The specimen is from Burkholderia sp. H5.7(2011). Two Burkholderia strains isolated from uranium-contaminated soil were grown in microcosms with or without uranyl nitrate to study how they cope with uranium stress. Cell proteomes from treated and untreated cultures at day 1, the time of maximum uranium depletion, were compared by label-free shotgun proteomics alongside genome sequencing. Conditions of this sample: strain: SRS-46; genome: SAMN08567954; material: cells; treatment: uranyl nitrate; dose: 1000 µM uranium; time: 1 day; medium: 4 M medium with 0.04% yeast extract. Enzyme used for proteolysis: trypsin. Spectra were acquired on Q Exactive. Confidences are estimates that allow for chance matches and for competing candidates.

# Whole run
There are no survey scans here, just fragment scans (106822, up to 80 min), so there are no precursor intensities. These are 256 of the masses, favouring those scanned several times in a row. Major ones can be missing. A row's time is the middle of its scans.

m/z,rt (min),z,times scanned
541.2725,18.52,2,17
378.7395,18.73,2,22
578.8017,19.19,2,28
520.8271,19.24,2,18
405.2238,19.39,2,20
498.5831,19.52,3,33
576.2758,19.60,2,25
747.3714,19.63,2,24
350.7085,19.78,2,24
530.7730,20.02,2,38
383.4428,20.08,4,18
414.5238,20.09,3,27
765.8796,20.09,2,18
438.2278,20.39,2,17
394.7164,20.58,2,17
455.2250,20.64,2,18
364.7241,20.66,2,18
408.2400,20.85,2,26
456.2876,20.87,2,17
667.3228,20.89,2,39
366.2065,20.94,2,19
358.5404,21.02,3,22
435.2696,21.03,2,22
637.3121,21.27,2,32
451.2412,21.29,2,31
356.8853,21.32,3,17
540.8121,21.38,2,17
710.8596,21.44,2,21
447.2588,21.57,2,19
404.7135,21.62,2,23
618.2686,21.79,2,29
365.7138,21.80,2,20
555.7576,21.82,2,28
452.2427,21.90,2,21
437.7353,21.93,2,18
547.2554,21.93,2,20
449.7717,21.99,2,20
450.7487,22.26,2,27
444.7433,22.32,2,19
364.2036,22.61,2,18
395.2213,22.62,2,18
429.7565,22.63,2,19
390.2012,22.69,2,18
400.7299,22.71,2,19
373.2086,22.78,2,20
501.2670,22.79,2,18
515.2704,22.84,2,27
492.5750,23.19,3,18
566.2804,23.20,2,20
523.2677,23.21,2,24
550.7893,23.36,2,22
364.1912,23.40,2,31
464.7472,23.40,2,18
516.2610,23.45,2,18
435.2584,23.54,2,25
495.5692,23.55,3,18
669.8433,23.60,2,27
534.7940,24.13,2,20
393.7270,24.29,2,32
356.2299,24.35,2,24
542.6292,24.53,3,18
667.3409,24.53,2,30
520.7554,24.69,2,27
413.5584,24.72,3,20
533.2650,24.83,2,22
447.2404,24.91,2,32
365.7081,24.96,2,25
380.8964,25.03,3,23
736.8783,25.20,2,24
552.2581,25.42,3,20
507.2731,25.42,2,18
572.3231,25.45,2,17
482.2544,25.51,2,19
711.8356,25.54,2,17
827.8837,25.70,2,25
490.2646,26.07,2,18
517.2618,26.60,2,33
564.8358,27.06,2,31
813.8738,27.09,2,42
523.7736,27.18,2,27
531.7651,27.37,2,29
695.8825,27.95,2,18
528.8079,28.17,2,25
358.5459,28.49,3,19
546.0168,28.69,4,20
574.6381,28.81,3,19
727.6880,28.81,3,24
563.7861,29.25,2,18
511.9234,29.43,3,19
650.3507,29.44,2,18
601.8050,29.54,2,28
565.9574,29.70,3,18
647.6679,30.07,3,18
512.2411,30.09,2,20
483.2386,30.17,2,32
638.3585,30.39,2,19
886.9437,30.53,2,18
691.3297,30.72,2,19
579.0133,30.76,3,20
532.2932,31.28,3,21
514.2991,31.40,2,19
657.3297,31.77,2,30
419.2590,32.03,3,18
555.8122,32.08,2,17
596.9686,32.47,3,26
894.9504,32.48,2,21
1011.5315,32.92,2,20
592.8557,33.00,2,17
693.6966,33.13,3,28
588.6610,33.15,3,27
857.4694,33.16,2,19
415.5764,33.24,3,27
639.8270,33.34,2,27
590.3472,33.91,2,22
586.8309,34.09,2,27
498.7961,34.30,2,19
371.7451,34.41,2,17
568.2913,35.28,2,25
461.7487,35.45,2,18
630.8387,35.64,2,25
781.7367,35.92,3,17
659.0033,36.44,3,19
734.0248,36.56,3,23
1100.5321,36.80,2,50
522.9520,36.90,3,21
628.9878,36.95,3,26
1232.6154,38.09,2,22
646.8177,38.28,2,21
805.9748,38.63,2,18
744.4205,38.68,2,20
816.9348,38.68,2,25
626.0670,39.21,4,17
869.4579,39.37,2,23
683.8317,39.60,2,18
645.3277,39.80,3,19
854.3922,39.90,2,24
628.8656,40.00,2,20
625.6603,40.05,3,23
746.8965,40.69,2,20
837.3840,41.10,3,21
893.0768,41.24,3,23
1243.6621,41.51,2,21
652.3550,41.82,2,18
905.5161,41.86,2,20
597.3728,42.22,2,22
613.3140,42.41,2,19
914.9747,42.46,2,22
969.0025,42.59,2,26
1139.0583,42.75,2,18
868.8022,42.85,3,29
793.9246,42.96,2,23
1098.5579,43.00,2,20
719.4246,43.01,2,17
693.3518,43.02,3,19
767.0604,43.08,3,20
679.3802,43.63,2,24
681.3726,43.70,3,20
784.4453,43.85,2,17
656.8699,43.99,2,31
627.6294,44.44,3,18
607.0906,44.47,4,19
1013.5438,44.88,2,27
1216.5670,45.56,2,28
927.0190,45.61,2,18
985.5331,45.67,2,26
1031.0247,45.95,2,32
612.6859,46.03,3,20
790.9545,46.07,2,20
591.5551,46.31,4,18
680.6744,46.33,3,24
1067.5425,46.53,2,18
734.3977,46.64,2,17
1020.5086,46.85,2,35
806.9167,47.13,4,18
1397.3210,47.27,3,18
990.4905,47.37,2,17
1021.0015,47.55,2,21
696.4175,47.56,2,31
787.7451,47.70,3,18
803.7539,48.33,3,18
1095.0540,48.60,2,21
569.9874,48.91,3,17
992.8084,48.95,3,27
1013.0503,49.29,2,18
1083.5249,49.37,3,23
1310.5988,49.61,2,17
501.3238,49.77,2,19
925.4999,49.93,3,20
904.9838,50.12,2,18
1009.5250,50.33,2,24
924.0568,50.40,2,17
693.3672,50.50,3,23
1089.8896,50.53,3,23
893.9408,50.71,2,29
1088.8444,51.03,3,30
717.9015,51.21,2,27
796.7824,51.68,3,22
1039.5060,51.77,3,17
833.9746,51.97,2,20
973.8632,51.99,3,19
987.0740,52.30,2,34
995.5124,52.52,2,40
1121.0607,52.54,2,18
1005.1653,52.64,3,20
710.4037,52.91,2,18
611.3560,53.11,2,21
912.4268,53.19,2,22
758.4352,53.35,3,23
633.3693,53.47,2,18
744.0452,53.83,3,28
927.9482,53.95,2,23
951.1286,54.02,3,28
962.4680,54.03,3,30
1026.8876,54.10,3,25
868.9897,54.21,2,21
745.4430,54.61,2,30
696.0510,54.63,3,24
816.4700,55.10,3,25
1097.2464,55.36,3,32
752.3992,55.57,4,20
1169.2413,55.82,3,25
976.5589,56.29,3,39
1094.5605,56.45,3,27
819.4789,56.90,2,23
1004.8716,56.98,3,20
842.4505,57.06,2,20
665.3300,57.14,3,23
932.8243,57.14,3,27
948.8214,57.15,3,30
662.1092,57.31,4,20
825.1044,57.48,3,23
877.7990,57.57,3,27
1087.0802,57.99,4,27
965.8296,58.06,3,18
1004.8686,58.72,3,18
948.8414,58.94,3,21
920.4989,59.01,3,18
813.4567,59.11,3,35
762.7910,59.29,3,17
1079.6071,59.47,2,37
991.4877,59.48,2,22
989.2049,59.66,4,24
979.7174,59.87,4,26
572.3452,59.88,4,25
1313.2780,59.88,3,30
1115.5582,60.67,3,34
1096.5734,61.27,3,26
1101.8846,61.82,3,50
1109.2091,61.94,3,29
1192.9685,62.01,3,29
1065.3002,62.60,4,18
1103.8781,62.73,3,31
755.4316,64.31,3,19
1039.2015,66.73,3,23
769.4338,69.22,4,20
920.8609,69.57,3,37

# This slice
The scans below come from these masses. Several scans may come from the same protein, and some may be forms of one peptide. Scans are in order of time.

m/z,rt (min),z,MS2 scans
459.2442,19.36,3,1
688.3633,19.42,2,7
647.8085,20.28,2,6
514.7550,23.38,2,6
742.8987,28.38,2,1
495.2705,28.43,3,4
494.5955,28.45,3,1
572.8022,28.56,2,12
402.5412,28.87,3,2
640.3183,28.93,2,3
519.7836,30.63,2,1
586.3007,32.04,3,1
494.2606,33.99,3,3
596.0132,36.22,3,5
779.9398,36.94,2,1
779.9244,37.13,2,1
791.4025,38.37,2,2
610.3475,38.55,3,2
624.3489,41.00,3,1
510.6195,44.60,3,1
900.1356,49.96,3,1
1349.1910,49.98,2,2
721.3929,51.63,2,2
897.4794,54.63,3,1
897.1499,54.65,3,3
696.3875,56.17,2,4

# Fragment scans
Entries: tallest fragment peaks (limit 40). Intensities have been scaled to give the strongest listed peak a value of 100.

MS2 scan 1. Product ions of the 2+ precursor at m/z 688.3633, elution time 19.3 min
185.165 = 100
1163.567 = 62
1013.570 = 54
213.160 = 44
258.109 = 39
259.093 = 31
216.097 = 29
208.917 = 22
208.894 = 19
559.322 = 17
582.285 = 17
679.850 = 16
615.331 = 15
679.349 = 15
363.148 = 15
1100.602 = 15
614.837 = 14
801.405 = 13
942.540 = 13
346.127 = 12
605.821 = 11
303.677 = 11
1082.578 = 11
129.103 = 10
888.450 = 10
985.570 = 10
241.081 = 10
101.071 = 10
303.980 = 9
Suggested sequence: LVSKDRTAAASQE (90%)
From: Large ribosomal subunit protein bL19 (rplS, A0A2S8IMW7, Burkholderia cepacia)
Assigned peaks: 363.148 (y3); 1163.567 (y11); 582.285 (y11^2+); 213.160 (b2); 942.540 (b9); 1013.570 (b10); 1100.602 (b11); 614.837 (b12^2+); 258.109 (y2-H2O); 259.093 (y2-NH3); 346.127 (y3-NH3); 1082.578 (b11-H2O); 605.821 (b12-H2O^2+); 185.165 (a2); 679.349 (precursor-H2O^2+); 679.850 (precursor-NH3^2+); 216.097 (int(SQ)); 101.071 (immonium Q)

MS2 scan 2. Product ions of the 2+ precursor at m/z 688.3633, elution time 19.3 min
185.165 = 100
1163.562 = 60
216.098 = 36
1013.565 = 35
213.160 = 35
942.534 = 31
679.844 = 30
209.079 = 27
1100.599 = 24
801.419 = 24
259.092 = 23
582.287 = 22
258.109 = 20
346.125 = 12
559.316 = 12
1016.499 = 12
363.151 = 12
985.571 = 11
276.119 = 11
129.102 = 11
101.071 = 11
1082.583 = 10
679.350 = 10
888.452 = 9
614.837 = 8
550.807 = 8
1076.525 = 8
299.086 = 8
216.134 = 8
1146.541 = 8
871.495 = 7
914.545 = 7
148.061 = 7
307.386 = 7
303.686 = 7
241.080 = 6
The same precursor as scan 1 and at about the same time. Recurring here: that scan's b2, b9, b10, b11, b12^2+, y3, y11 and y11^2+.
Suggested sequence: LVSKDRTAAASQE (99%)
From: Large ribosomal subunit protein bL19 (rplS, A0A2S8IMW7, Burkholderia cepacia)
Assigned peaks: 148.061 (y1); 276.119 (y2); 363.151 (y3); 1076.525 (y10); 1163.562 (y11); 582.287 (y11^2+); 213.160 (b2); 871.495 (b8); 942.534 (b9); 1013.565 (b10); 1100.599 (b11); 550.807 (b11^2+); 614.837 (b12^2+); 258.109 (y2-H2O); 259.092 (y2-NH3); 346.125 (y3-NH3); 1146.541 (y11-NH3); 1082.583 (b11-H2O); 185.165 (a2); 914.545 (a9); 985.571 (a10); 679.350 (precursor-H2O^2+); 679.844 (precursor-NH3^2+); 216.098 (int(SQ)); 216.134 (int(SK)); 101.071 (immonium Q)

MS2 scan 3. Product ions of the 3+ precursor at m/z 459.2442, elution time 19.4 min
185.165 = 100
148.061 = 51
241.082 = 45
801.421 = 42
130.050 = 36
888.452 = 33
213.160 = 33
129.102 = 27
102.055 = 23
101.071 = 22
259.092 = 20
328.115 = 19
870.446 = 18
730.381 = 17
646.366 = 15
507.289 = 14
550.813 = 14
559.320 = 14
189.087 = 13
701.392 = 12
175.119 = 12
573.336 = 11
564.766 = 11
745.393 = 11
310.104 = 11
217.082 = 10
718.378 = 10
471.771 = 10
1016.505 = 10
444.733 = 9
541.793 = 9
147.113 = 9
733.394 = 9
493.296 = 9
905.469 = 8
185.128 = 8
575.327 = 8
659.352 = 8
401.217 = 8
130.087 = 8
The same neutral mass as scan 2, at another charge and at about the same time. The peaks in common include scan 2's b2, b11^2+ and y1.
Suggested sequence: LVSKDRTAAASQE (90%)
From: Large ribosomal subunit protein bL19 (rplS, A0A2S8IMW7, Burkholderia cepacia)
Assigned peaks: 148.061 (y1); 213.160 (b2); 471.771 (b9^2+); 507.289 (b10^2+); 550.813 (b11^2+); 130.050 (y1-H2O); 259.092 (y2-NH3); 541.793 (b11-H2O^2+); 185.165 (a2); 101.071 (immonium Q); 102.055 (immonium E)

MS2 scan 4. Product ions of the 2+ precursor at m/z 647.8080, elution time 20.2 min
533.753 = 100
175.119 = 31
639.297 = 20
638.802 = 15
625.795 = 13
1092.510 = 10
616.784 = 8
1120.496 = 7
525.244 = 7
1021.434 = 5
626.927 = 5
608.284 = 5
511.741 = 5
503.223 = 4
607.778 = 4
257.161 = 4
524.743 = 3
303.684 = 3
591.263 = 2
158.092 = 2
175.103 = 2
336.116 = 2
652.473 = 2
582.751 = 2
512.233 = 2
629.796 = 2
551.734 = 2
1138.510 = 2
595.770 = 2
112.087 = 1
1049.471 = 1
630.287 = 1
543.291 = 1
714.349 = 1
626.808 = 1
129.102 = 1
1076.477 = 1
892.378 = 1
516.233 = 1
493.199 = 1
Suggested sequence: unassigned

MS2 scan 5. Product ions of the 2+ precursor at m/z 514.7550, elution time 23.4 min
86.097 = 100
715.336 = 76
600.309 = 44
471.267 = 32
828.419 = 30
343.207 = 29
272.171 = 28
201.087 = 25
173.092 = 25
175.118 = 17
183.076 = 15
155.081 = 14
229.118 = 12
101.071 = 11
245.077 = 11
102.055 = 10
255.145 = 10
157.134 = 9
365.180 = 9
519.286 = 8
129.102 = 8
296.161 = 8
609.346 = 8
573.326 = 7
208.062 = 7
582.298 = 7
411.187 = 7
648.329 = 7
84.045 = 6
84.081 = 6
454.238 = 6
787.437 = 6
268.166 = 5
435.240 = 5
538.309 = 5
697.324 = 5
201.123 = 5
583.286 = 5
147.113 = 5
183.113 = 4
Suggested sequence: EALDEQAPR (99%)
From: Succinylglutamate desuccinylase (WJ68_12845, A0ABD4E4U9, Burkholderia ubonensis)
Assigned peaks: 175.118 (y1); 272.171 (y2); 343.207 (y3); 471.267 (y4); 600.309 (y5); 715.336 (y6); 828.419 (y7); 201.087 (b2); 255.145 (y2-NH3); 454.238 (y4-NH3); 582.298 (y5-H2O); 583.286 (y5-NH3); 697.324 (y6-H2O); 183.076 (b2-H2O); 296.161 (b3-H2O); 411.187 (b4-H2O); 102.055 (a1); 173.092 (a2); 201.123 (int(LD-CO)); 229.118 (int(LD)); 245.077 (int(DE)); 84.045 (immonium E-H2O); 86.097 (immonium L/I); 101.071 (immonium Q)

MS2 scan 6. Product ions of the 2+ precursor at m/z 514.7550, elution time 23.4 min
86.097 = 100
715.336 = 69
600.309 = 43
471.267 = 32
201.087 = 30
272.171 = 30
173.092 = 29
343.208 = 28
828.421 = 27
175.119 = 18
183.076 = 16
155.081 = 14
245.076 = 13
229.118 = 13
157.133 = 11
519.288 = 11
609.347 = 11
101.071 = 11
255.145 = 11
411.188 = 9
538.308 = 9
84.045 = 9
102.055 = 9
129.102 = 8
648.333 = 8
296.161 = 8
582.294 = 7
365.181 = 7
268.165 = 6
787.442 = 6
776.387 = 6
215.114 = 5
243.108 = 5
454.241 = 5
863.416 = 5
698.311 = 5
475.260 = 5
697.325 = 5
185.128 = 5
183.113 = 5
Same precursor as scan 5 and at about the same time. The peaks in common include that scan's b2, y1, y2, y3, y4, y5, y6 and y7.
Suggested sequence: EALDEQAPR (99%)
From: Succinylglutamate desuccinylase (WJ68_12845, A0ABD4E4U9, Burkholderia ubonensis)
Assigned peaks: 175.119 (y1); 272.171 (y2); 343.208 (y3); 471.267 (y4); 600.309 (y5); 715.336 (y6); 828.421 (y7); 201.087 (b2); 255.145 (y2-NH3); 454.241 (y4-NH3); 582.294 (y5-H2O); 697.325 (y6-H2O); 698.311 (y6-NH3); 183.076 (b2-H2O); 296.161 (b3-H2O); 411.188 (b4-H2O); 102.055 (a1); 173.092 (a2); 157.133 (int(AL-CO)); 185.128 (int(AL)); 229.118 (int(LD)); 245.076 (int(DE)); 84.045 (immonium E-H2O); 86.097 (immonium L/I); 101.071 (immonium Q)

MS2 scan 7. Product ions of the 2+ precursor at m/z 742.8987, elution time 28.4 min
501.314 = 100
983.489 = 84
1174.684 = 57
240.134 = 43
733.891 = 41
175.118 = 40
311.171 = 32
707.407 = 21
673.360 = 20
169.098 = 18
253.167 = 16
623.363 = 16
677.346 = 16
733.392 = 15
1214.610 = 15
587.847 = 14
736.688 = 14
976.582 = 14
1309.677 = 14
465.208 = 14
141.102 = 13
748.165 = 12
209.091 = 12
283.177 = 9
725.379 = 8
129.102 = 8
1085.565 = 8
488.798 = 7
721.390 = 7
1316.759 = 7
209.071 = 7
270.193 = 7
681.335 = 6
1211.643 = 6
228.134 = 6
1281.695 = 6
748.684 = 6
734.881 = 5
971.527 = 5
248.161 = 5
Suggested sequence: LRENGGAIGDVQVR picked at isotope +1 (90%)
From: CBS domain protein (DM43_3338, A0AA88Z2E2, Burkholderia cepacia)
Assigned peaks: 175.118 (y1); 501.314 (y4); 673.360 (y6); 971.527 (y10); 1085.565 (y11); 1214.610 (y12); 270.193 (b2); 983.489 (b10); 1309.677 (b13); 677.346 (y13-NH3^2+); 253.167 (b2-NH3); 681.335 (b7-NH3); 1281.695 (a13); 733.392 (precursor-H2O^2+); 733.891 (precursor-NH3^2+); 228.134 (int(VQ))

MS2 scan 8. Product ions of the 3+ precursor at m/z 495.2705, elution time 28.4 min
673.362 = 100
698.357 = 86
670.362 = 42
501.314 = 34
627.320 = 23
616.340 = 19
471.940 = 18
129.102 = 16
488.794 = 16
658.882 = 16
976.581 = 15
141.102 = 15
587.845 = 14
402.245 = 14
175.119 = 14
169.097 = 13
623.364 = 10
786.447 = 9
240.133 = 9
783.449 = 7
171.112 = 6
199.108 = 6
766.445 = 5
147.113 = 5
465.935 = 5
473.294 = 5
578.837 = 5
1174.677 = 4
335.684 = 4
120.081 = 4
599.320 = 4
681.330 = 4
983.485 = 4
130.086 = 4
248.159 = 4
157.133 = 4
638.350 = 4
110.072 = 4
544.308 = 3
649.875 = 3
Suggested sequence: LRENGGAIGDVQVR (99%)
From: CBS domain protein (DM43_3338, A0AA88Z2E2, Burkholderia cepacia)
Assigned peaks: 175.119 (y1); 402.245 (y3); 501.314 (y4); 616.340 (y5); 673.362 (y6); 786.447 (y7); 627.320 (b6); 698.357 (b7); 983.485 (b10); 599.320 (y5-NH3); 681.330 (b7-NH3); 670.362 (a7); 171.112 (int(IG))
Apparently also in the isolation window: APAAPTPLKDKFTK [z=3] - 147.113 (y1); 169.097 (b2); 240.133 (b3); 248.159 (y2); 638.350 (y5); 766.445 (y6); 976.581 (y8); 1174.677 (y10)

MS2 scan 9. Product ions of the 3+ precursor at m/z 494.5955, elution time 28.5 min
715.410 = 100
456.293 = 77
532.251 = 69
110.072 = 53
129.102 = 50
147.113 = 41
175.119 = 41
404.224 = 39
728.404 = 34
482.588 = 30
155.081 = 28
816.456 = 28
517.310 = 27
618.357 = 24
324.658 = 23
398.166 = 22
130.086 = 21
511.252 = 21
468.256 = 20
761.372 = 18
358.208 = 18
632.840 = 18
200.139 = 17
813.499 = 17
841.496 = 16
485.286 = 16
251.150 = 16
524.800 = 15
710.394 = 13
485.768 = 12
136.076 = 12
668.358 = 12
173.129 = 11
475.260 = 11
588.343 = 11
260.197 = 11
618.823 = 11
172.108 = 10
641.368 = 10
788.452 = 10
Suggested sequence: QATDLHTPTLTQR (99%)
From: Aminotransferase class I and II family protein (DM43_5163, A0AA88Z7Y2, Burkholderia cepacia)
Assigned peaks: 175.119 (y1); 404.224 (y3); 517.310 (y4); 618.357 (y5); 715.410 (y6); 358.208 (y6^2+); 816.456 (y7); 468.256 (y8-H2O^2+); 524.800 (y9-H2O^2+); 632.840 (y11-H2O^2+); 668.358 (y12-H2O^2+); 398.166 (b4-H2O); 511.252 (b5-H2O); 324.658 (b6-H2O^2+); 172.108 (a2); 251.150 (int(LH)); 110.072 (immonium H)

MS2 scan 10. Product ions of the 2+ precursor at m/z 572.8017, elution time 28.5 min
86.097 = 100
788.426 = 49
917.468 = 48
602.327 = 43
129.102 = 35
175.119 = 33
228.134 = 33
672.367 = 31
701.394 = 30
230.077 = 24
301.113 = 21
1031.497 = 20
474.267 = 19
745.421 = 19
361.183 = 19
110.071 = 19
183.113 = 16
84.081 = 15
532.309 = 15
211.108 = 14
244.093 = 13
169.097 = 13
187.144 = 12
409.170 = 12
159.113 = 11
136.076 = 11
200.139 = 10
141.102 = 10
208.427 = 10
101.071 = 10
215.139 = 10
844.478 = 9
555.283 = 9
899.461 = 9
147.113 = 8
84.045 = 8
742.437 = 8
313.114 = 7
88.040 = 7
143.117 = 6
Suggested sequence: LNESVQLGER (99%)
From: Guanosine-3',5'-bis(Diphosphate) 3'-pyrophosphohydrolase (BW685_28395, A0A1R1J4L3, Burkholderia ubonensis)
Assigned peaks: 175.119 (y1); 361.183 (y3); 474.267 (y4); 602.327 (y5); 701.394 (y6); 788.426 (y7); 917.468 (y8); 228.134 (b2); 899.461 (y8-H2O); 211.108 (b2-NH3); 200.139 (a2); 244.093 (int(NE)); 84.045 (immonium E-H2O); 86.097 (immonium L/I); 101.071 (immonium Q)

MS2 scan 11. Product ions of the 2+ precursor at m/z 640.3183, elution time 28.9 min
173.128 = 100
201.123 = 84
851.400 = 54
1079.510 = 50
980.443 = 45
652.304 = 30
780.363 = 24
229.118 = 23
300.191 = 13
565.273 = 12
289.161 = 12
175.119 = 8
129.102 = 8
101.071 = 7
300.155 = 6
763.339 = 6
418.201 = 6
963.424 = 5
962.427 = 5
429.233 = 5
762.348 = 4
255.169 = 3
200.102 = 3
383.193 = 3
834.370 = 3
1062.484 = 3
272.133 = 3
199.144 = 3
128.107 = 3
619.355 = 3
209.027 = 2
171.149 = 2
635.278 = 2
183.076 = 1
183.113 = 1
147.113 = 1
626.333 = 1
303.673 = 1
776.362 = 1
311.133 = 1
Suggested sequence: TVVEAQSFENR (99%)
From: CBS domain protein (DM43_3338, A0AA88Z2E2, Burkholderia cepacia)
Assigned peaks: 175.119 (y1); 289.161 (y2); 418.201 (y3); 565.273 (y4); 652.304 (y5); 780.363 (y6); 851.400 (y7); 980.443 (y8); 1079.510 (y9); 201.123 (b2); 300.191 (b3); 429.233 (b4); 272.133 (y2-NH3); 635.278 (y5-NH3); 762.348 (y6-H2O); 763.339 (y6-NH3); 834.370 (y7-NH3); 962.427 (y8-H2O); 963.424 (y8-NH3); 1062.484 (y9-NH3); 183.113 (b2-H2O); 173.128 (a2); 171.149 (int(VV-CO)); 199.144 (int(VV)); 200.102 (int(AQ)); 229.118 (int(VE)); 300.155 (int(VEA)); 101.071 (immonium Q)

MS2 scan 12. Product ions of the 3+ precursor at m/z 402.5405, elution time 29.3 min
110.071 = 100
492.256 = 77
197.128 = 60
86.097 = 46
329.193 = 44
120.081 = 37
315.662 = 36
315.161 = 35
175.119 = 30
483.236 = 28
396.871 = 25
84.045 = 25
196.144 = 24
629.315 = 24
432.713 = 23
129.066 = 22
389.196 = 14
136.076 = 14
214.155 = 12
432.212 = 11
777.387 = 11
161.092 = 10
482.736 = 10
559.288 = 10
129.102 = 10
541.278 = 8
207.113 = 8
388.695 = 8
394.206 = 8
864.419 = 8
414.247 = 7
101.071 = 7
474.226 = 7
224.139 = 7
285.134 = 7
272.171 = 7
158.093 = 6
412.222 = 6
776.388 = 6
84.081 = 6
Suggested sequence: QITSFHYGPR (99%)
From: a variant or close relative of Succinylglutamate desuccinylase (WJ68_12845, A0ABD4E4U9, Burkholderia ubonensis)
Assigned peaks: 175.119 (y1); 272.171 (y2); 329.193 (y3); 492.256 (y4); 629.315 (y5); 315.161 (y5^2+); 776.388 (y6); 388.695 (y6^2+); 432.212 (y7^2+); 482.736 (y8^2+); 158.093 (y1-NH3); 474.226 (y8-NH3^2+); 224.139 (b2-H2O); 412.222 (b4-H2O); 559.288 (b5-H2O); 101.071 (a1); 214.155 (a2); 285.134 (int(FH)); 84.045 (immonium Q-NH3); 86.097 (immonium L/I); 110.071 (immonium H); 120.081 (immonium F); 136.076 (immonium Y)

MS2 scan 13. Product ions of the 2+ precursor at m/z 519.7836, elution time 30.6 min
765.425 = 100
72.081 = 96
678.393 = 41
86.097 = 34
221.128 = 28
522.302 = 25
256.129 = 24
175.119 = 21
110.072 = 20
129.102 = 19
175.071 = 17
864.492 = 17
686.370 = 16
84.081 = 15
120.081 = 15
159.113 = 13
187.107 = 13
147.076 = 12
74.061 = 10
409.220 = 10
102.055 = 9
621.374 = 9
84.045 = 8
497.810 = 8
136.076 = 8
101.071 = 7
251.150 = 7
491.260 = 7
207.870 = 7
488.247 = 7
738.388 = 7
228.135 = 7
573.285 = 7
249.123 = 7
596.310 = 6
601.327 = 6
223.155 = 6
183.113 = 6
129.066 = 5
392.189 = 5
Suggested sequence: SSVSGVLYAR (99%)
From: Succinylglutamate desuccinylase (WJ68_12845, A0ABD4E4U9, Burkholderia ubonensis)
Assigned peaks: 175.119 (y1); 409.220 (y3); 522.302 (y4); 621.374 (y5); 678.393 (y6); 765.425 (y7); 864.492 (y8); 175.071 (b2); 392.189 (y3-NH3); 256.129 (b3-H2O); 147.076 (a2); 159.113 (int(SV-CO)); 187.107 (int(SV)); 72.081 (immonium V); 86.097 (immonium L/I); 136.076 (immonium Y)

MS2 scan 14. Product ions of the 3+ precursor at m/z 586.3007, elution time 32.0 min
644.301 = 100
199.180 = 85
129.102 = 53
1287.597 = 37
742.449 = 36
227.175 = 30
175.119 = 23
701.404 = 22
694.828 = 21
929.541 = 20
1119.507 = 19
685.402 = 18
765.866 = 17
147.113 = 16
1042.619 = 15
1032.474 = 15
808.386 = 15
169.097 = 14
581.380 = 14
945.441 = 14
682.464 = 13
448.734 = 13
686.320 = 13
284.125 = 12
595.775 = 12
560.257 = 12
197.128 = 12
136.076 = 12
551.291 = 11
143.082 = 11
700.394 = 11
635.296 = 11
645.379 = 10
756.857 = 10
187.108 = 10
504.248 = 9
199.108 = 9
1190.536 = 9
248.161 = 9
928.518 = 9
Suggested sequence: IIAATPASSHEEVFER (99%)
From: Holliday junction branch migration complex subunit RuvB (ruvB, Q93LP2, Burkholderia cepacia)
Assigned peaks: 175.119 (y1); 808.386 (y6); 945.441 (y7); 1032.474 (y8); 1119.507 (y9); 560.257 (y9^2+); 1190.536 (y10); 595.775 (y10^2+); 1287.597 (y11); 644.301 (y11^2+); 694.828 (y12^2+); 765.866 (y14^2+); 227.175 (b2); 635.296 (y11-H2O^2+); 756.857 (y14-H2O^2+); 199.180 (a2); 143.082 (int(AA)); 169.097 (int(PA)); 199.108 (int(TP))

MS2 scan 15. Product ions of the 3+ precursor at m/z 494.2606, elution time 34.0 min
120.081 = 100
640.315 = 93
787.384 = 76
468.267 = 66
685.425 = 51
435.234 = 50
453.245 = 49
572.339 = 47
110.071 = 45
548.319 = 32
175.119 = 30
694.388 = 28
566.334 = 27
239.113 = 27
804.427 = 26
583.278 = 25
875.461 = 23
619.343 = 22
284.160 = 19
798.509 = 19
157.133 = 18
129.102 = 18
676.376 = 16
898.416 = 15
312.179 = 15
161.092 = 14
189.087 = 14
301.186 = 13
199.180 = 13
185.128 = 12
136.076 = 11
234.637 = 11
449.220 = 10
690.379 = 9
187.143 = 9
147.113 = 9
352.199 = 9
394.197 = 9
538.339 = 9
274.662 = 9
Suggested sequence: HTLTLQFGDGVHR (99%)
From: Rod shape-determining protein RodA (WK57_12265, A0AA40RFD3, Burkholderia ubonensis)
Assigned peaks: 175.119 (y1); 312.179 (y2); 468.267 (y4); 234.637 (y4^2+); 640.315 (y6); 787.384 (y7); 394.197 (y7^2+); 239.113 (b2); 352.199 (b3); 453.245 (b4); 566.334 (b5); 694.388 (b6); 898.416 (y8-NH3); 449.220 (y8-H2O^2+); 435.234 (b4-H2O); 548.319 (b5-H2O); 274.662 (b5-H2O^2+); 676.376 (b6-H2O); 110.071 (immonium H); 120.081 (immonium F)
Apparently also in the isolation window: IANAPDFIK [z=2] - 147.113 (y1); 185.128 (b2); 619.343 (y5); 690.379 (y6); 804.427 (y7); 875.461 (y8)

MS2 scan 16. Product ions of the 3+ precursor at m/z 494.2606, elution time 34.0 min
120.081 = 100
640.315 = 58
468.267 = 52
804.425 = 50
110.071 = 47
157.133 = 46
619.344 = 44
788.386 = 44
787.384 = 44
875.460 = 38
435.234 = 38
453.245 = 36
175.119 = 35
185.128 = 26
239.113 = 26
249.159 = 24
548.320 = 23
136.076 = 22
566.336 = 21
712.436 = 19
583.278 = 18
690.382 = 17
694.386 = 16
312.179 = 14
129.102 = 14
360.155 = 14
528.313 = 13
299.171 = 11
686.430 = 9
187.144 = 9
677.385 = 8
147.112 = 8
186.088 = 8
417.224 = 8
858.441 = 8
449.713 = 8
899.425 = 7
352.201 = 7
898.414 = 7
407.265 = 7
Same precursor as scan 15 and at about the same time. Recurring here: that scan's b3, b4, b6, y1, y2, y4, y6 and y7.
Suggested sequence: HTLTLQFGDGVHR (99%)
From: Rod shape-determining protein RodA (WK57_12265, A0AA40RFD3, Burkholderia ubonensis)
Assigned peaks: 175.119 (y1); 312.179 (y2); 468.267 (y4); 640.315 (y6); 787.384 (y7); 239.113 (b2); 352.201 (b3); 453.245 (b4); 694.386 (b6); 898.414 (y8-NH3); 449.713 (y8-NH3^2+); 435.234 (b4-H2O); 548.320 (b5-H2O); 110.071 (immonium H); 120.081 (immonium F); 788.386 (y7 iso1); 899.425 (y8-NH3 iso1)
Apparently also in the isolation window: IANAPDFIK [z=2] - 147.112 (y1); 185.128 (b2); 299.171 (b3); 407.265 (y3); 619.344 (y5); 690.382 (y6); 804.425 (y7); 875.460 (y8)

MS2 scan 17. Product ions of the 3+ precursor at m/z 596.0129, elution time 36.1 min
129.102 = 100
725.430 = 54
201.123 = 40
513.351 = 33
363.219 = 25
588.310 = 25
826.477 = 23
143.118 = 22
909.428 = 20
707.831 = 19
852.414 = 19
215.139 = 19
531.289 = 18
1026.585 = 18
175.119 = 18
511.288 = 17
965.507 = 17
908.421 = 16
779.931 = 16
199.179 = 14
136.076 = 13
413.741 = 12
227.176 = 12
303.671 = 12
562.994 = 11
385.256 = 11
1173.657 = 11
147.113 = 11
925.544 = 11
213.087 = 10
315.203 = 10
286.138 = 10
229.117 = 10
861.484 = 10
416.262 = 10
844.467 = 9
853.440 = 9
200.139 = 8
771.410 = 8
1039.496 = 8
Suggested sequence: VKGNTLFTVTPDKPLR (99%)
From: CBS domain protein (DM43_3338, A0AA88Z2E2, Burkholderia cepacia)
Assigned peaks: 175.119 (y1); 385.256 (y3); 513.351 (y4); 725.430 (y6); 363.219 (y6^2+); 826.477 (y7); 413.741 (y7^2+); 925.544 (y8); 1026.585 (y9); 1173.657 (y10); 779.931 (y14^2+); 861.484 (b8); 771.410 (y14-NH3^2+)

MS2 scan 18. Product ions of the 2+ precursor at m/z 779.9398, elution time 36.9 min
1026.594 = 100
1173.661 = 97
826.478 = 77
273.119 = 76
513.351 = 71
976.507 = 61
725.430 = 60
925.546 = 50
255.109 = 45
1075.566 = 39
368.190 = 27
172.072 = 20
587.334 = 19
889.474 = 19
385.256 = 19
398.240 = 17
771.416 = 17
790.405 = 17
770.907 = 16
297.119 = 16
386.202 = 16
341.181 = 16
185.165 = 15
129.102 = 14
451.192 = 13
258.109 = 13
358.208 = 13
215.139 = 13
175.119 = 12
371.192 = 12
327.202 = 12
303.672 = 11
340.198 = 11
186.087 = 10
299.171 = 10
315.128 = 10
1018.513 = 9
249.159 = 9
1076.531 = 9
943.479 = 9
Compared with scan 17, the neutral mass is about 227.15 Da lighter. Shared peaks include scan 17's y1, y3, y4, y6, y7, y8, y9 and y10.
Suggested sequence: GNTLFTVTPDKPLR (99%)
From: CBS domain protein (DM43_3338, A0AA88Z2E2, Burkholderia cepacia)
Assigned peaks: 175.119 (y1); 385.256 (y3); 513.351 (y4); 725.430 (y6); 826.478 (y7); 925.546 (y8); 1026.594 (y9); 1173.661 (y10); 587.334 (y10^2+); 172.072 (b2); 273.119 (b3); 386.202 (b4); 255.109 (b3-H2O); 368.190 (b4-H2O); 358.208 (a4); 771.416 (precursor-NH3^2+); 215.139 (int(TL)); 341.181 (int(PDK))

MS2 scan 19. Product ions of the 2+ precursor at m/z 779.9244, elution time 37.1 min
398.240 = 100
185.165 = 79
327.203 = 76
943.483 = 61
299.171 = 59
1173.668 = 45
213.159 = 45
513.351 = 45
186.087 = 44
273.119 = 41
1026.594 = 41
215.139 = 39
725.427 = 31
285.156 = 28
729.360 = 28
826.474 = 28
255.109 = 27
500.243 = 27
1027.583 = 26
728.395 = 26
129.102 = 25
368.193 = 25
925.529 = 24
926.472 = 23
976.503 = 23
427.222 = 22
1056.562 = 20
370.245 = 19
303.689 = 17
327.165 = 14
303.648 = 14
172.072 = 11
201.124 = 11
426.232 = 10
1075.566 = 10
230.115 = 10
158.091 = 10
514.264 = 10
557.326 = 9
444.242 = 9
The same precursor as scan 18 and at about the same time. Shared peaks include that scan's b2, b3, y4, y6, y7, y9 and y10.
Suggested sequence: GNTLFTVTPDKPLR (90%)
From: CBS domain protein (DM43_3338, A0AA88Z2E2, Burkholderia cepacia)
Assigned peaks: 513.351 (y4); 725.427 (y6); 826.474 (y7); 1026.594 (y9); 1173.668 (y10); 172.072 (b2); 273.119 (b3); 158.091 (y1-NH3); 255.109 (b3-H2O); 368.193 (b4-H2O)

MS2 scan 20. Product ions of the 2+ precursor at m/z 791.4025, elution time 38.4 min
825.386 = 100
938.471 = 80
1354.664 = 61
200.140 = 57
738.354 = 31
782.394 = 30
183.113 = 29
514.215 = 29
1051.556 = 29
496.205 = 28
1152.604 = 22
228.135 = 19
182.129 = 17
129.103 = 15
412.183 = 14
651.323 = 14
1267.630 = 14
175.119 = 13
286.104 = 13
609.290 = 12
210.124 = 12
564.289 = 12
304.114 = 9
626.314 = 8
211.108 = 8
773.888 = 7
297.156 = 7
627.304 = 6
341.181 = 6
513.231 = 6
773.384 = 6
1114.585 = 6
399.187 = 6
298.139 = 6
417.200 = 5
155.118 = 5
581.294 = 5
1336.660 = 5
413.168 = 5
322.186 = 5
Suggested sequence: QVSDTLLSSSGNAFR (99%)
From: Membrane protein (VL15_01645, A0A0J5X6T1, Burkholderia cepacia)
Assigned peaks: 175.119 (y1); 322.186 (y2); 564.289 (y5); 651.323 (y6); 738.354 (y7); 825.386 (y8); 938.471 (y9); 1051.556 (y10); 1152.604 (y11); 1267.630 (y12); 1354.664 (y13); 228.135 (b2); 1336.660 (y13-H2O); 210.124 (b2-H2O); 211.108 (b2-NH3); 297.156 (b3-H2O); 298.139 (b3-NH3); 412.183 (b4-H2O); 413.168 (b4-NH3); 513.231 (b5-H2O); 514.215 (b5-NH3); 626.314 (b6-H2O); 627.304 (b6-NH3); 200.140 (a2); 782.394 (precursor-H2O^2+); 286.104 (int(SDT-H2O)); 304.114 (int(SDT)); 417.200 (int(SDTL))

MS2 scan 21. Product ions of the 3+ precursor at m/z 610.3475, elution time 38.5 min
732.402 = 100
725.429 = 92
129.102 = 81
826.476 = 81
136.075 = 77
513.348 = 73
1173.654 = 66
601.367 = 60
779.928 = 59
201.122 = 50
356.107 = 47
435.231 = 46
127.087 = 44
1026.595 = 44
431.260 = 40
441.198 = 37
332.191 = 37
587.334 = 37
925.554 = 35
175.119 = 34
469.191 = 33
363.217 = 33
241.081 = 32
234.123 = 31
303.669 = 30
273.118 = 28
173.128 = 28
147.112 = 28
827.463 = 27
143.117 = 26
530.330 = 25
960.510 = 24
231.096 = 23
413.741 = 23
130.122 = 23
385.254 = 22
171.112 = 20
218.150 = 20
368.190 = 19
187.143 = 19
Relative to scan 17, this peptide measures about 43.00 Da heavier. The peaks in common include that scan's y6, y6^2+, y7, y7^2+, y8, y9, y10 and y14^2+.
Suggested sequence: VK[+43.0058]GNTLFTVTPDKPLR (70%); else [+43.0058]-VKGNTLFTVTPDKPLR (15%)
From: CBS domain protein (DM43_3338, A0AA88Z2E2, Burkholderia cepacia)
Assigned peaks (best match): 175.119 (y1); 385.254 (y3); 513.348 (y4); 725.429 (y6); 363.217 (y6^2+); 826.476 (y7); 413.741 (y7^2+); 925.554 (y8); 1026.595 (y9); 1173.654 (y10); 587.334 (y10^2+); 779.928 (y14^2+); 127.087 (b2-H2O^2+); 273.118 (int(GNT))

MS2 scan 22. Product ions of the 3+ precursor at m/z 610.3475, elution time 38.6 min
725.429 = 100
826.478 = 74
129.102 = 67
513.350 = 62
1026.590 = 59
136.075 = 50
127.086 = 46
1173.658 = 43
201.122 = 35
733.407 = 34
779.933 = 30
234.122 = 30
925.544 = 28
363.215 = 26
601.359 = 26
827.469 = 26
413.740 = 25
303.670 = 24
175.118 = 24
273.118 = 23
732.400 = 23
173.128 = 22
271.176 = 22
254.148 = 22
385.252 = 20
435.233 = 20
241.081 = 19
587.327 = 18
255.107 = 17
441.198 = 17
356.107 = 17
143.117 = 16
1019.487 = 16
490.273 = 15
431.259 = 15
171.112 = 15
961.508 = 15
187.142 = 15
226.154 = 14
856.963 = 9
Compared with scan 17, this peptide measures about 43.00 Da heavier. Shared peaks include scan 17's y6, y6^2+, y7, y7^2+, y8, y9, y10 and y14^2+.
Suggested sequence: VK[+43.0058]GNTLFTVTPDKPLR (85%); else anything else (15%)
From: CBS domain protein (DM43_3338, A0AA88Z2E2, Burkholderia cepacia)
Assigned peaks: 175.118 (y1); 385.252 (y3); 513.350 (y4); 725.429 (y6); 363.215 (y6^2+); 826.478 (y7); 413.740 (y7^2+); 925.544 (y8); 1026.590 (y9); 1173.658 (y10); 587.327 (y10^2+); 779.933 (y14^2+); 271.176 (b2); 856.963 (y15-NH3^2+); 254.148 (b2-NH3); 127.086 (b2-H2O^2+); 173.128 (int(TV-CO)); 201.122 (int(TV)); 226.154 (int(KP)); 255.107 (int(GNT-H2O)); 273.118 (int(GNT))

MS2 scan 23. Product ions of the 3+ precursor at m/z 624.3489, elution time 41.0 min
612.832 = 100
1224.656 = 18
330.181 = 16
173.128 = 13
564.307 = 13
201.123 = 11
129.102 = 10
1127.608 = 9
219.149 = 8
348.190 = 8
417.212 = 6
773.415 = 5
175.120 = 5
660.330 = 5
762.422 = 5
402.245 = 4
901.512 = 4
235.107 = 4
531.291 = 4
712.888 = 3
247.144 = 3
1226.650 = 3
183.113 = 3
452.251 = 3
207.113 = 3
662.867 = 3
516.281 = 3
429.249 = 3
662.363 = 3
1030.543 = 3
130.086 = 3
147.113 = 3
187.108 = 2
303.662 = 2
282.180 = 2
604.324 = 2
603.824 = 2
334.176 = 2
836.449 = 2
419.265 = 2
Suggested sequence: LSFVTVPPEKIEEGVAR (99%)
From: Aminotransferase class I and II family protein (DM43_5163, A0AA88Z7Y2, Burkholderia cepacia)
Assigned peaks: 175.120 (y1); 402.245 (y4); 531.291 (y5); 660.330 (y6); 773.415 (y7); 901.512 (y8); 1030.543 (y9); 1127.608 (y10); 564.307 (y10^2+); 1224.656 (y11); 612.832 (y11^2+); 662.363 (y12^2+); 712.888 (y13^2+); 762.422 (y14^2+); 201.123 (b2); 348.190 (b3); 603.824 (y11-H2O^2+); 604.324 (y11-NH3^2+); 183.113 (b2-H2O); 330.181 (b3-H2O); 429.249 (b4-H2O); 173.128 (a2); 207.113 (int(SF-CO)); 219.149 (int(FV-CO)); 235.107 (int(SF)); 247.144 (int(FV)); 334.176 (int(SFV)); 452.251 (int(PPEK)); 662.867 (y12^2+ iso1)

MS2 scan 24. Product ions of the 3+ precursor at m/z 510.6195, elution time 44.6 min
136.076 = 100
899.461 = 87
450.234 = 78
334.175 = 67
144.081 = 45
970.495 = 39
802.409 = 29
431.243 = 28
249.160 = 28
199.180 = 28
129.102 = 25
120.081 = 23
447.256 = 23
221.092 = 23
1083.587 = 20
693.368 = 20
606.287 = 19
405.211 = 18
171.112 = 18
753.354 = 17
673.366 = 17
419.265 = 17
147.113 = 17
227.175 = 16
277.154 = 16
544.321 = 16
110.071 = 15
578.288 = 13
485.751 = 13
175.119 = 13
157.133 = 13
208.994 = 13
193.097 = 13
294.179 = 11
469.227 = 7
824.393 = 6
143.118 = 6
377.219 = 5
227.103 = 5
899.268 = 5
Suggested sequence: IGYIIAPEELHFK (99%)
From: Aminotransferase class I and II family protein (DM43_5163, A0AA88Z7Y2, Burkholderia cepacia)
Assigned peaks: 147.113 (y1); 294.179 (y2); 431.243 (y3); 544.321 (y4); 673.366 (y5); 802.409 (y6); 899.461 (y7); 450.234 (y7^2+); 970.495 (y8); 485.751 (y8^2+); 1083.587 (y9); 171.112 (b2); 334.175 (b3); 447.256 (b4); 129.102 (y1-H2O); 277.154 (y2-NH3); 143.118 (a2); 419.265 (a4); 193.097 (int(GY-CO)); 199.180 (int(II-CO)); 221.092 (int(GY)); 227.103 (int(PE)); 227.175 (int(II)); 469.227 (int(PEEL)); 606.287 (int(PEELH)); 753.354 (int(PEELHF)); 110.071 (immonium H); 120.081 (immonium F); 136.076 (immonium Y)

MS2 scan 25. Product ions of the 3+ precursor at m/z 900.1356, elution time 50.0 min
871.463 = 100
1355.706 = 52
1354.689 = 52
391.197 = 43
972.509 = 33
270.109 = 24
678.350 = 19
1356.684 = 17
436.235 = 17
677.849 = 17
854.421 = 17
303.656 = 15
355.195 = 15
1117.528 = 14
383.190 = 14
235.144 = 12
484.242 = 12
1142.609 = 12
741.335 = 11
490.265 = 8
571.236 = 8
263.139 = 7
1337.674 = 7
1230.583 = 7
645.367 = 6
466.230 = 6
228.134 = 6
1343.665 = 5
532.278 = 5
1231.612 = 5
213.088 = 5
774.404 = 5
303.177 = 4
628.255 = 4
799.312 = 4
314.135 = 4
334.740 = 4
Suggested sequence: YVQVPTDEQGLLPEGLTPDLTQGAR picked at isotope +1 (90%)
From: a variant or close relative of Aminotransferase class I and II family protein (DM43_5163, A0AA88Z7Y2, Burkholderia cepacia)
Assigned peaks: 303.177 (y3); 532.278 (y5); 645.367 (y6); 1354.689 (y13); 677.849 (y13^2+); 263.139 (b2); 391.197 (b3); 490.265 (b4); 1117.528 (b10); 1230.583 (b11); 1343.665 (b12); 1337.674 (y13-NH3); 235.144 (a2); 314.135 (int(PTD)); 571.236 (int(PTDEQ)); 628.255 (int(PTDEQG)); 678.350 (y13^2+ iso1)

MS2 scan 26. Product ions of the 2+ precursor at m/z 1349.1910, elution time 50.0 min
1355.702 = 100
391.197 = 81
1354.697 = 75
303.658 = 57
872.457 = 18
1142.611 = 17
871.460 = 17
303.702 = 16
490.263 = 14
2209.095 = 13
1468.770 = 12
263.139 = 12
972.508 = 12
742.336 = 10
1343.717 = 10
Suggested sequence: YVQVPTDEQGLLPEGLTPDLTQGAR (60%); else anything else (40%)
From: a variant or close relative of Aminotransferase class I and II family protein (DM43_5163, A0AA88Z7Y2, Burkholderia cepacia), if the peptide is right
Assigned peaks: 1354.697 (y13); 263.139 (b2); 391.197 (b3); 490.263 (b4); 1355.702 (y13 iso1)

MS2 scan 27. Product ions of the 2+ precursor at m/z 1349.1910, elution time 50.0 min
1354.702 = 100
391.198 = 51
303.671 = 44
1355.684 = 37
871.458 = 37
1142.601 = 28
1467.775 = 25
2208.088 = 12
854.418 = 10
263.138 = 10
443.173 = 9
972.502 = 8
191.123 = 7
Suggested sequence: YVQVPTDEQGLLPEGLTPDLTQGAR (60%); else anything else (40%)
From: a variant or close relative of Aminotransferase class I and II family protein (DM43_5163, A0AA88Z7Y2, Burkholderia cepacia), if the peptide is right
Assigned peaks: 1354.702 (y13); 1467.775 (y14); 2208.088 (y21); 263.138 (b2); 391.198 (b3); 443.173 (int(PTDE))

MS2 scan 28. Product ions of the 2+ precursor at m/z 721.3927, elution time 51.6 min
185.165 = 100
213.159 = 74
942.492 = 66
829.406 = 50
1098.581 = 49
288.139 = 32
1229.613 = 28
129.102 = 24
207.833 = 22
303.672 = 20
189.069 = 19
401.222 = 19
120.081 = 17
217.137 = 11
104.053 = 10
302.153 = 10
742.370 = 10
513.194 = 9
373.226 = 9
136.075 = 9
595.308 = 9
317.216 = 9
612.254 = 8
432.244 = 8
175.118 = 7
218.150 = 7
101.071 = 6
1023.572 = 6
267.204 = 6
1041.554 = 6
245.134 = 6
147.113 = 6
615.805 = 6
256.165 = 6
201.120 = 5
Suggested sequence: VLMGVISFYDVAK (99%)
From: CBS domain protein (DM43_3338, A0AA88Z2E2, Burkholderia cepacia)
Assigned peaks: 147.113 (y1); 218.150 (y2); 317.216 (y3); 432.244 (y4); 595.308 (y5); 742.370 (y6); 829.406 (y7); 942.492 (y8); 1041.554 (y9); 1098.581 (y10); 1229.613 (y11); 213.159 (b2); 401.222 (b4); 129.102 (y1-H2O); 201.120 (y2-NH3); 185.165 (a2); 373.226 (a4); 189.069 (int(MG)); 288.139 (int(MGV)); 302.153 (int(LMG)); 513.194 (int(SFYD)); 104.053 (immonium M); 120.081 (immonium F); 136.075 (immonium Y)

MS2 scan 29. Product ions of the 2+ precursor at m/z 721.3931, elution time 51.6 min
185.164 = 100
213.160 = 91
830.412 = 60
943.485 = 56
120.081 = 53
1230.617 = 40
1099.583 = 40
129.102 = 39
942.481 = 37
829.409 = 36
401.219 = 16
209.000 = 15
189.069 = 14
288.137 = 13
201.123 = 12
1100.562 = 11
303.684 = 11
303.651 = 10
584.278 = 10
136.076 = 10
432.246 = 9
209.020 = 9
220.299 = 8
The same precursor as scan 28 and at about the same time. Recurring here: scan 28's b2, b4, y4, y7 and y8.
Suggested sequence: VLMGVISFYDVAK (90%)
From: CBS domain protein (DM43_3338, A0AA88Z2E2, Burkholderia cepacia)
Assigned peaks: 432.246 (y4); 829.409 (y7); 942.481 (y8); 213.160 (b2); 401.219 (b4); 129.102 (y1-H2O); 201.123 (y2-NH3); 185.164 (a2); 189.069 (int(MG)); 288.137 (int(MGV)); 120.081 (immonium F); 136.076 (immonium Y)

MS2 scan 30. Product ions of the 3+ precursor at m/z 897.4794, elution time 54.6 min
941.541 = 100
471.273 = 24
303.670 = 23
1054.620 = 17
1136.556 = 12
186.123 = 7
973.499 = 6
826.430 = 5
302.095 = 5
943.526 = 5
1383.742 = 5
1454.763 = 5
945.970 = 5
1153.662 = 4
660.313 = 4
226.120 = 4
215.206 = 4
Suggested sequence: no reliable match

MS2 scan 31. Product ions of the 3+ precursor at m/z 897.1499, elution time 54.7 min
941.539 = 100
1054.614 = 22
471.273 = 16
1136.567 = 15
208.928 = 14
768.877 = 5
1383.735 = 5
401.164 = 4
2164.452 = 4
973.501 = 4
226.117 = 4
Suggested sequence: unknown

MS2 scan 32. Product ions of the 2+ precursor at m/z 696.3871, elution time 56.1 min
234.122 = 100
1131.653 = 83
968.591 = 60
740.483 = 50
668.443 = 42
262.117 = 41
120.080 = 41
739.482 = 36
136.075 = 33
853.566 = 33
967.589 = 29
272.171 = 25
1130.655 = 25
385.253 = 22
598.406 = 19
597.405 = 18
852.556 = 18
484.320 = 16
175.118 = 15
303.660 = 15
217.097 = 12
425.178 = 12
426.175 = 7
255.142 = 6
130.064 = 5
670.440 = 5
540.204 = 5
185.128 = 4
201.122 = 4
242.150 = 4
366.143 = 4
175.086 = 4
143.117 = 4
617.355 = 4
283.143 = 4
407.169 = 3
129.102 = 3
Suggested sequence: NFYDLAALVLPR (99%)
From: Succinylglutamate desuccinylase (WJ68_12845, A0ABD4E4U9, Burkholderia ubonensis)
Assigned peaks: 175.118 (y1); 272.171 (y2); 385.253 (y3); 484.320 (y4); 597.405 (y5); 668.443 (y6); 739.482 (y7); 852.556 (y8); 967.589 (y9); 1130.655 (y10); 262.117 (b2); 425.178 (b3); 540.204 (b4); 255.142 (y2-NH3); 407.169 (b3-H2O); 234.122 (a2); 185.128 (int(LA)); 120.080 (immonium F); 136.075 (immonium Y)

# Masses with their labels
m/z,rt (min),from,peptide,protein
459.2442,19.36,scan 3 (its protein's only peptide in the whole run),LVSKDRTAAASQE,rplS (rests on one peptide)
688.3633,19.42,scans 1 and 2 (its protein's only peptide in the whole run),LVSKDRTAAASQE,rplS (rests on one peptide)
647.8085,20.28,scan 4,unknown,-
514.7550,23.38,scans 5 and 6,EALDEQAPR,Succinylglutamate desuccinylase (A0ABD4E4U9)
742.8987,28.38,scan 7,LRENGGAIGDVQVR picked at isotope +1,CBS domain protein (A0AA88Z2E2)
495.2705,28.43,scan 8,LRENGGAIGDVQVR,CBS domain protein (A0AA88Z2E2)
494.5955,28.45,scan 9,QATDLHTPTLTQR,Aminotransferase class I and II family protein (A0AA88Z7Y2)
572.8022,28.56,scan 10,LNESVQLGER,"Guanosine-3',5'-bis(Diphosphate) 3'-pyrophosphohydrolase (A0A1R1J4L3)"
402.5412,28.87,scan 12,QITSFHYGPR,a variant or close relative of Succinylglutamate desuccinylase (A0ABD4E4U9)
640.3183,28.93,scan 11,TVVEAQSFENR,CBS domain protein (A0AA88Z2E2)
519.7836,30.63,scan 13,SSVSGVLYAR,Succinylglutamate desuccinylase (A0ABD4E4U9)
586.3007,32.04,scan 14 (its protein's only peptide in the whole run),IIAATPASSHEEVFER,ruvB (rests on one peptide)
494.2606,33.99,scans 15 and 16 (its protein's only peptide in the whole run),HTLTLQFGDGVHR,Rod shape-determining protein RodA (A0AA40RFD3) (rests on one peptide)
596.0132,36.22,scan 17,VKGNTLFTVTPDKPLR,CBS domain protein (A0AA88Z2E2)
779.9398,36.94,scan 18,GNTLFTVTPDKPLR,CBS domain protein (A0AA88Z2E2)
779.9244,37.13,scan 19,GNTLFTVTPDKPLR,CBS domain protein (A0AA88Z2E2)
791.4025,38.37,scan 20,QVSDTLLSSSGNAFR,Membrane protein (A0A0J5X6T1)
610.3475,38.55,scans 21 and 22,VK[+43.0058]GNTLFTVTPDKPLR,CBS domain protein (A0AA88Z2E2)
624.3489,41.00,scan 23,LSFVTVPPEKIEEGVAR,Aminotransferase class I and II family protein (A0AA88Z7Y2)
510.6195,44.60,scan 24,IGYIIAPEELHFK,Aminotransferase class I and II family protein (A0AA88Z7Y2)
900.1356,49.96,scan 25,YVQVPTDEQGLLPEGLTPDLTQGAR picked at isotope +1,a variant or close relative of Aminotransferase class I and II family protein (A0AA88Z7Y2)
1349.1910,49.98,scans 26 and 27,YVQVPTDEQGLLPEGLTPDLTQGAR (uncertain),"a variant or close relative of Aminotransferase class I and II family protein (A0AA88Z7Y2), if the peptide is right"
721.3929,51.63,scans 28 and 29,VLMGVISFYDVAK,CBS domain protein (A0AA88Z2E2)
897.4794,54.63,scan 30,unknown,-
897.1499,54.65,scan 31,unknown,-
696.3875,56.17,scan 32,NFYDLAALVLPR,Succinylglutamate desuccinylase (A0ABD4E4U9)

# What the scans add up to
- Scans 5, 6, 12, 13 and 32: 4 peptides of Succinylglutamate desuccinylase (WJ68_12845, A0ABD4E4U9, Burkholderia ubonensis) or of its close relatives.
- Scans 7, 8, 11, 17, 18, 19, 21, 22, 28 and 29: 5 peptides of CBS domain protein (DM43_3338, A0AA88Z2E2, Burkholderia cepacia). These scans cover residues 9-24, 59-72 and 109-132 of its 151 residues.
- Scans 9, 23, 24 and 25: 4 peptides of Aminotransferase class I and II family protein (DM43_5163, A0AA88Z7Y2, Burkholderia cepacia) or of its close relatives. Scans 26 and 27 may belong here too.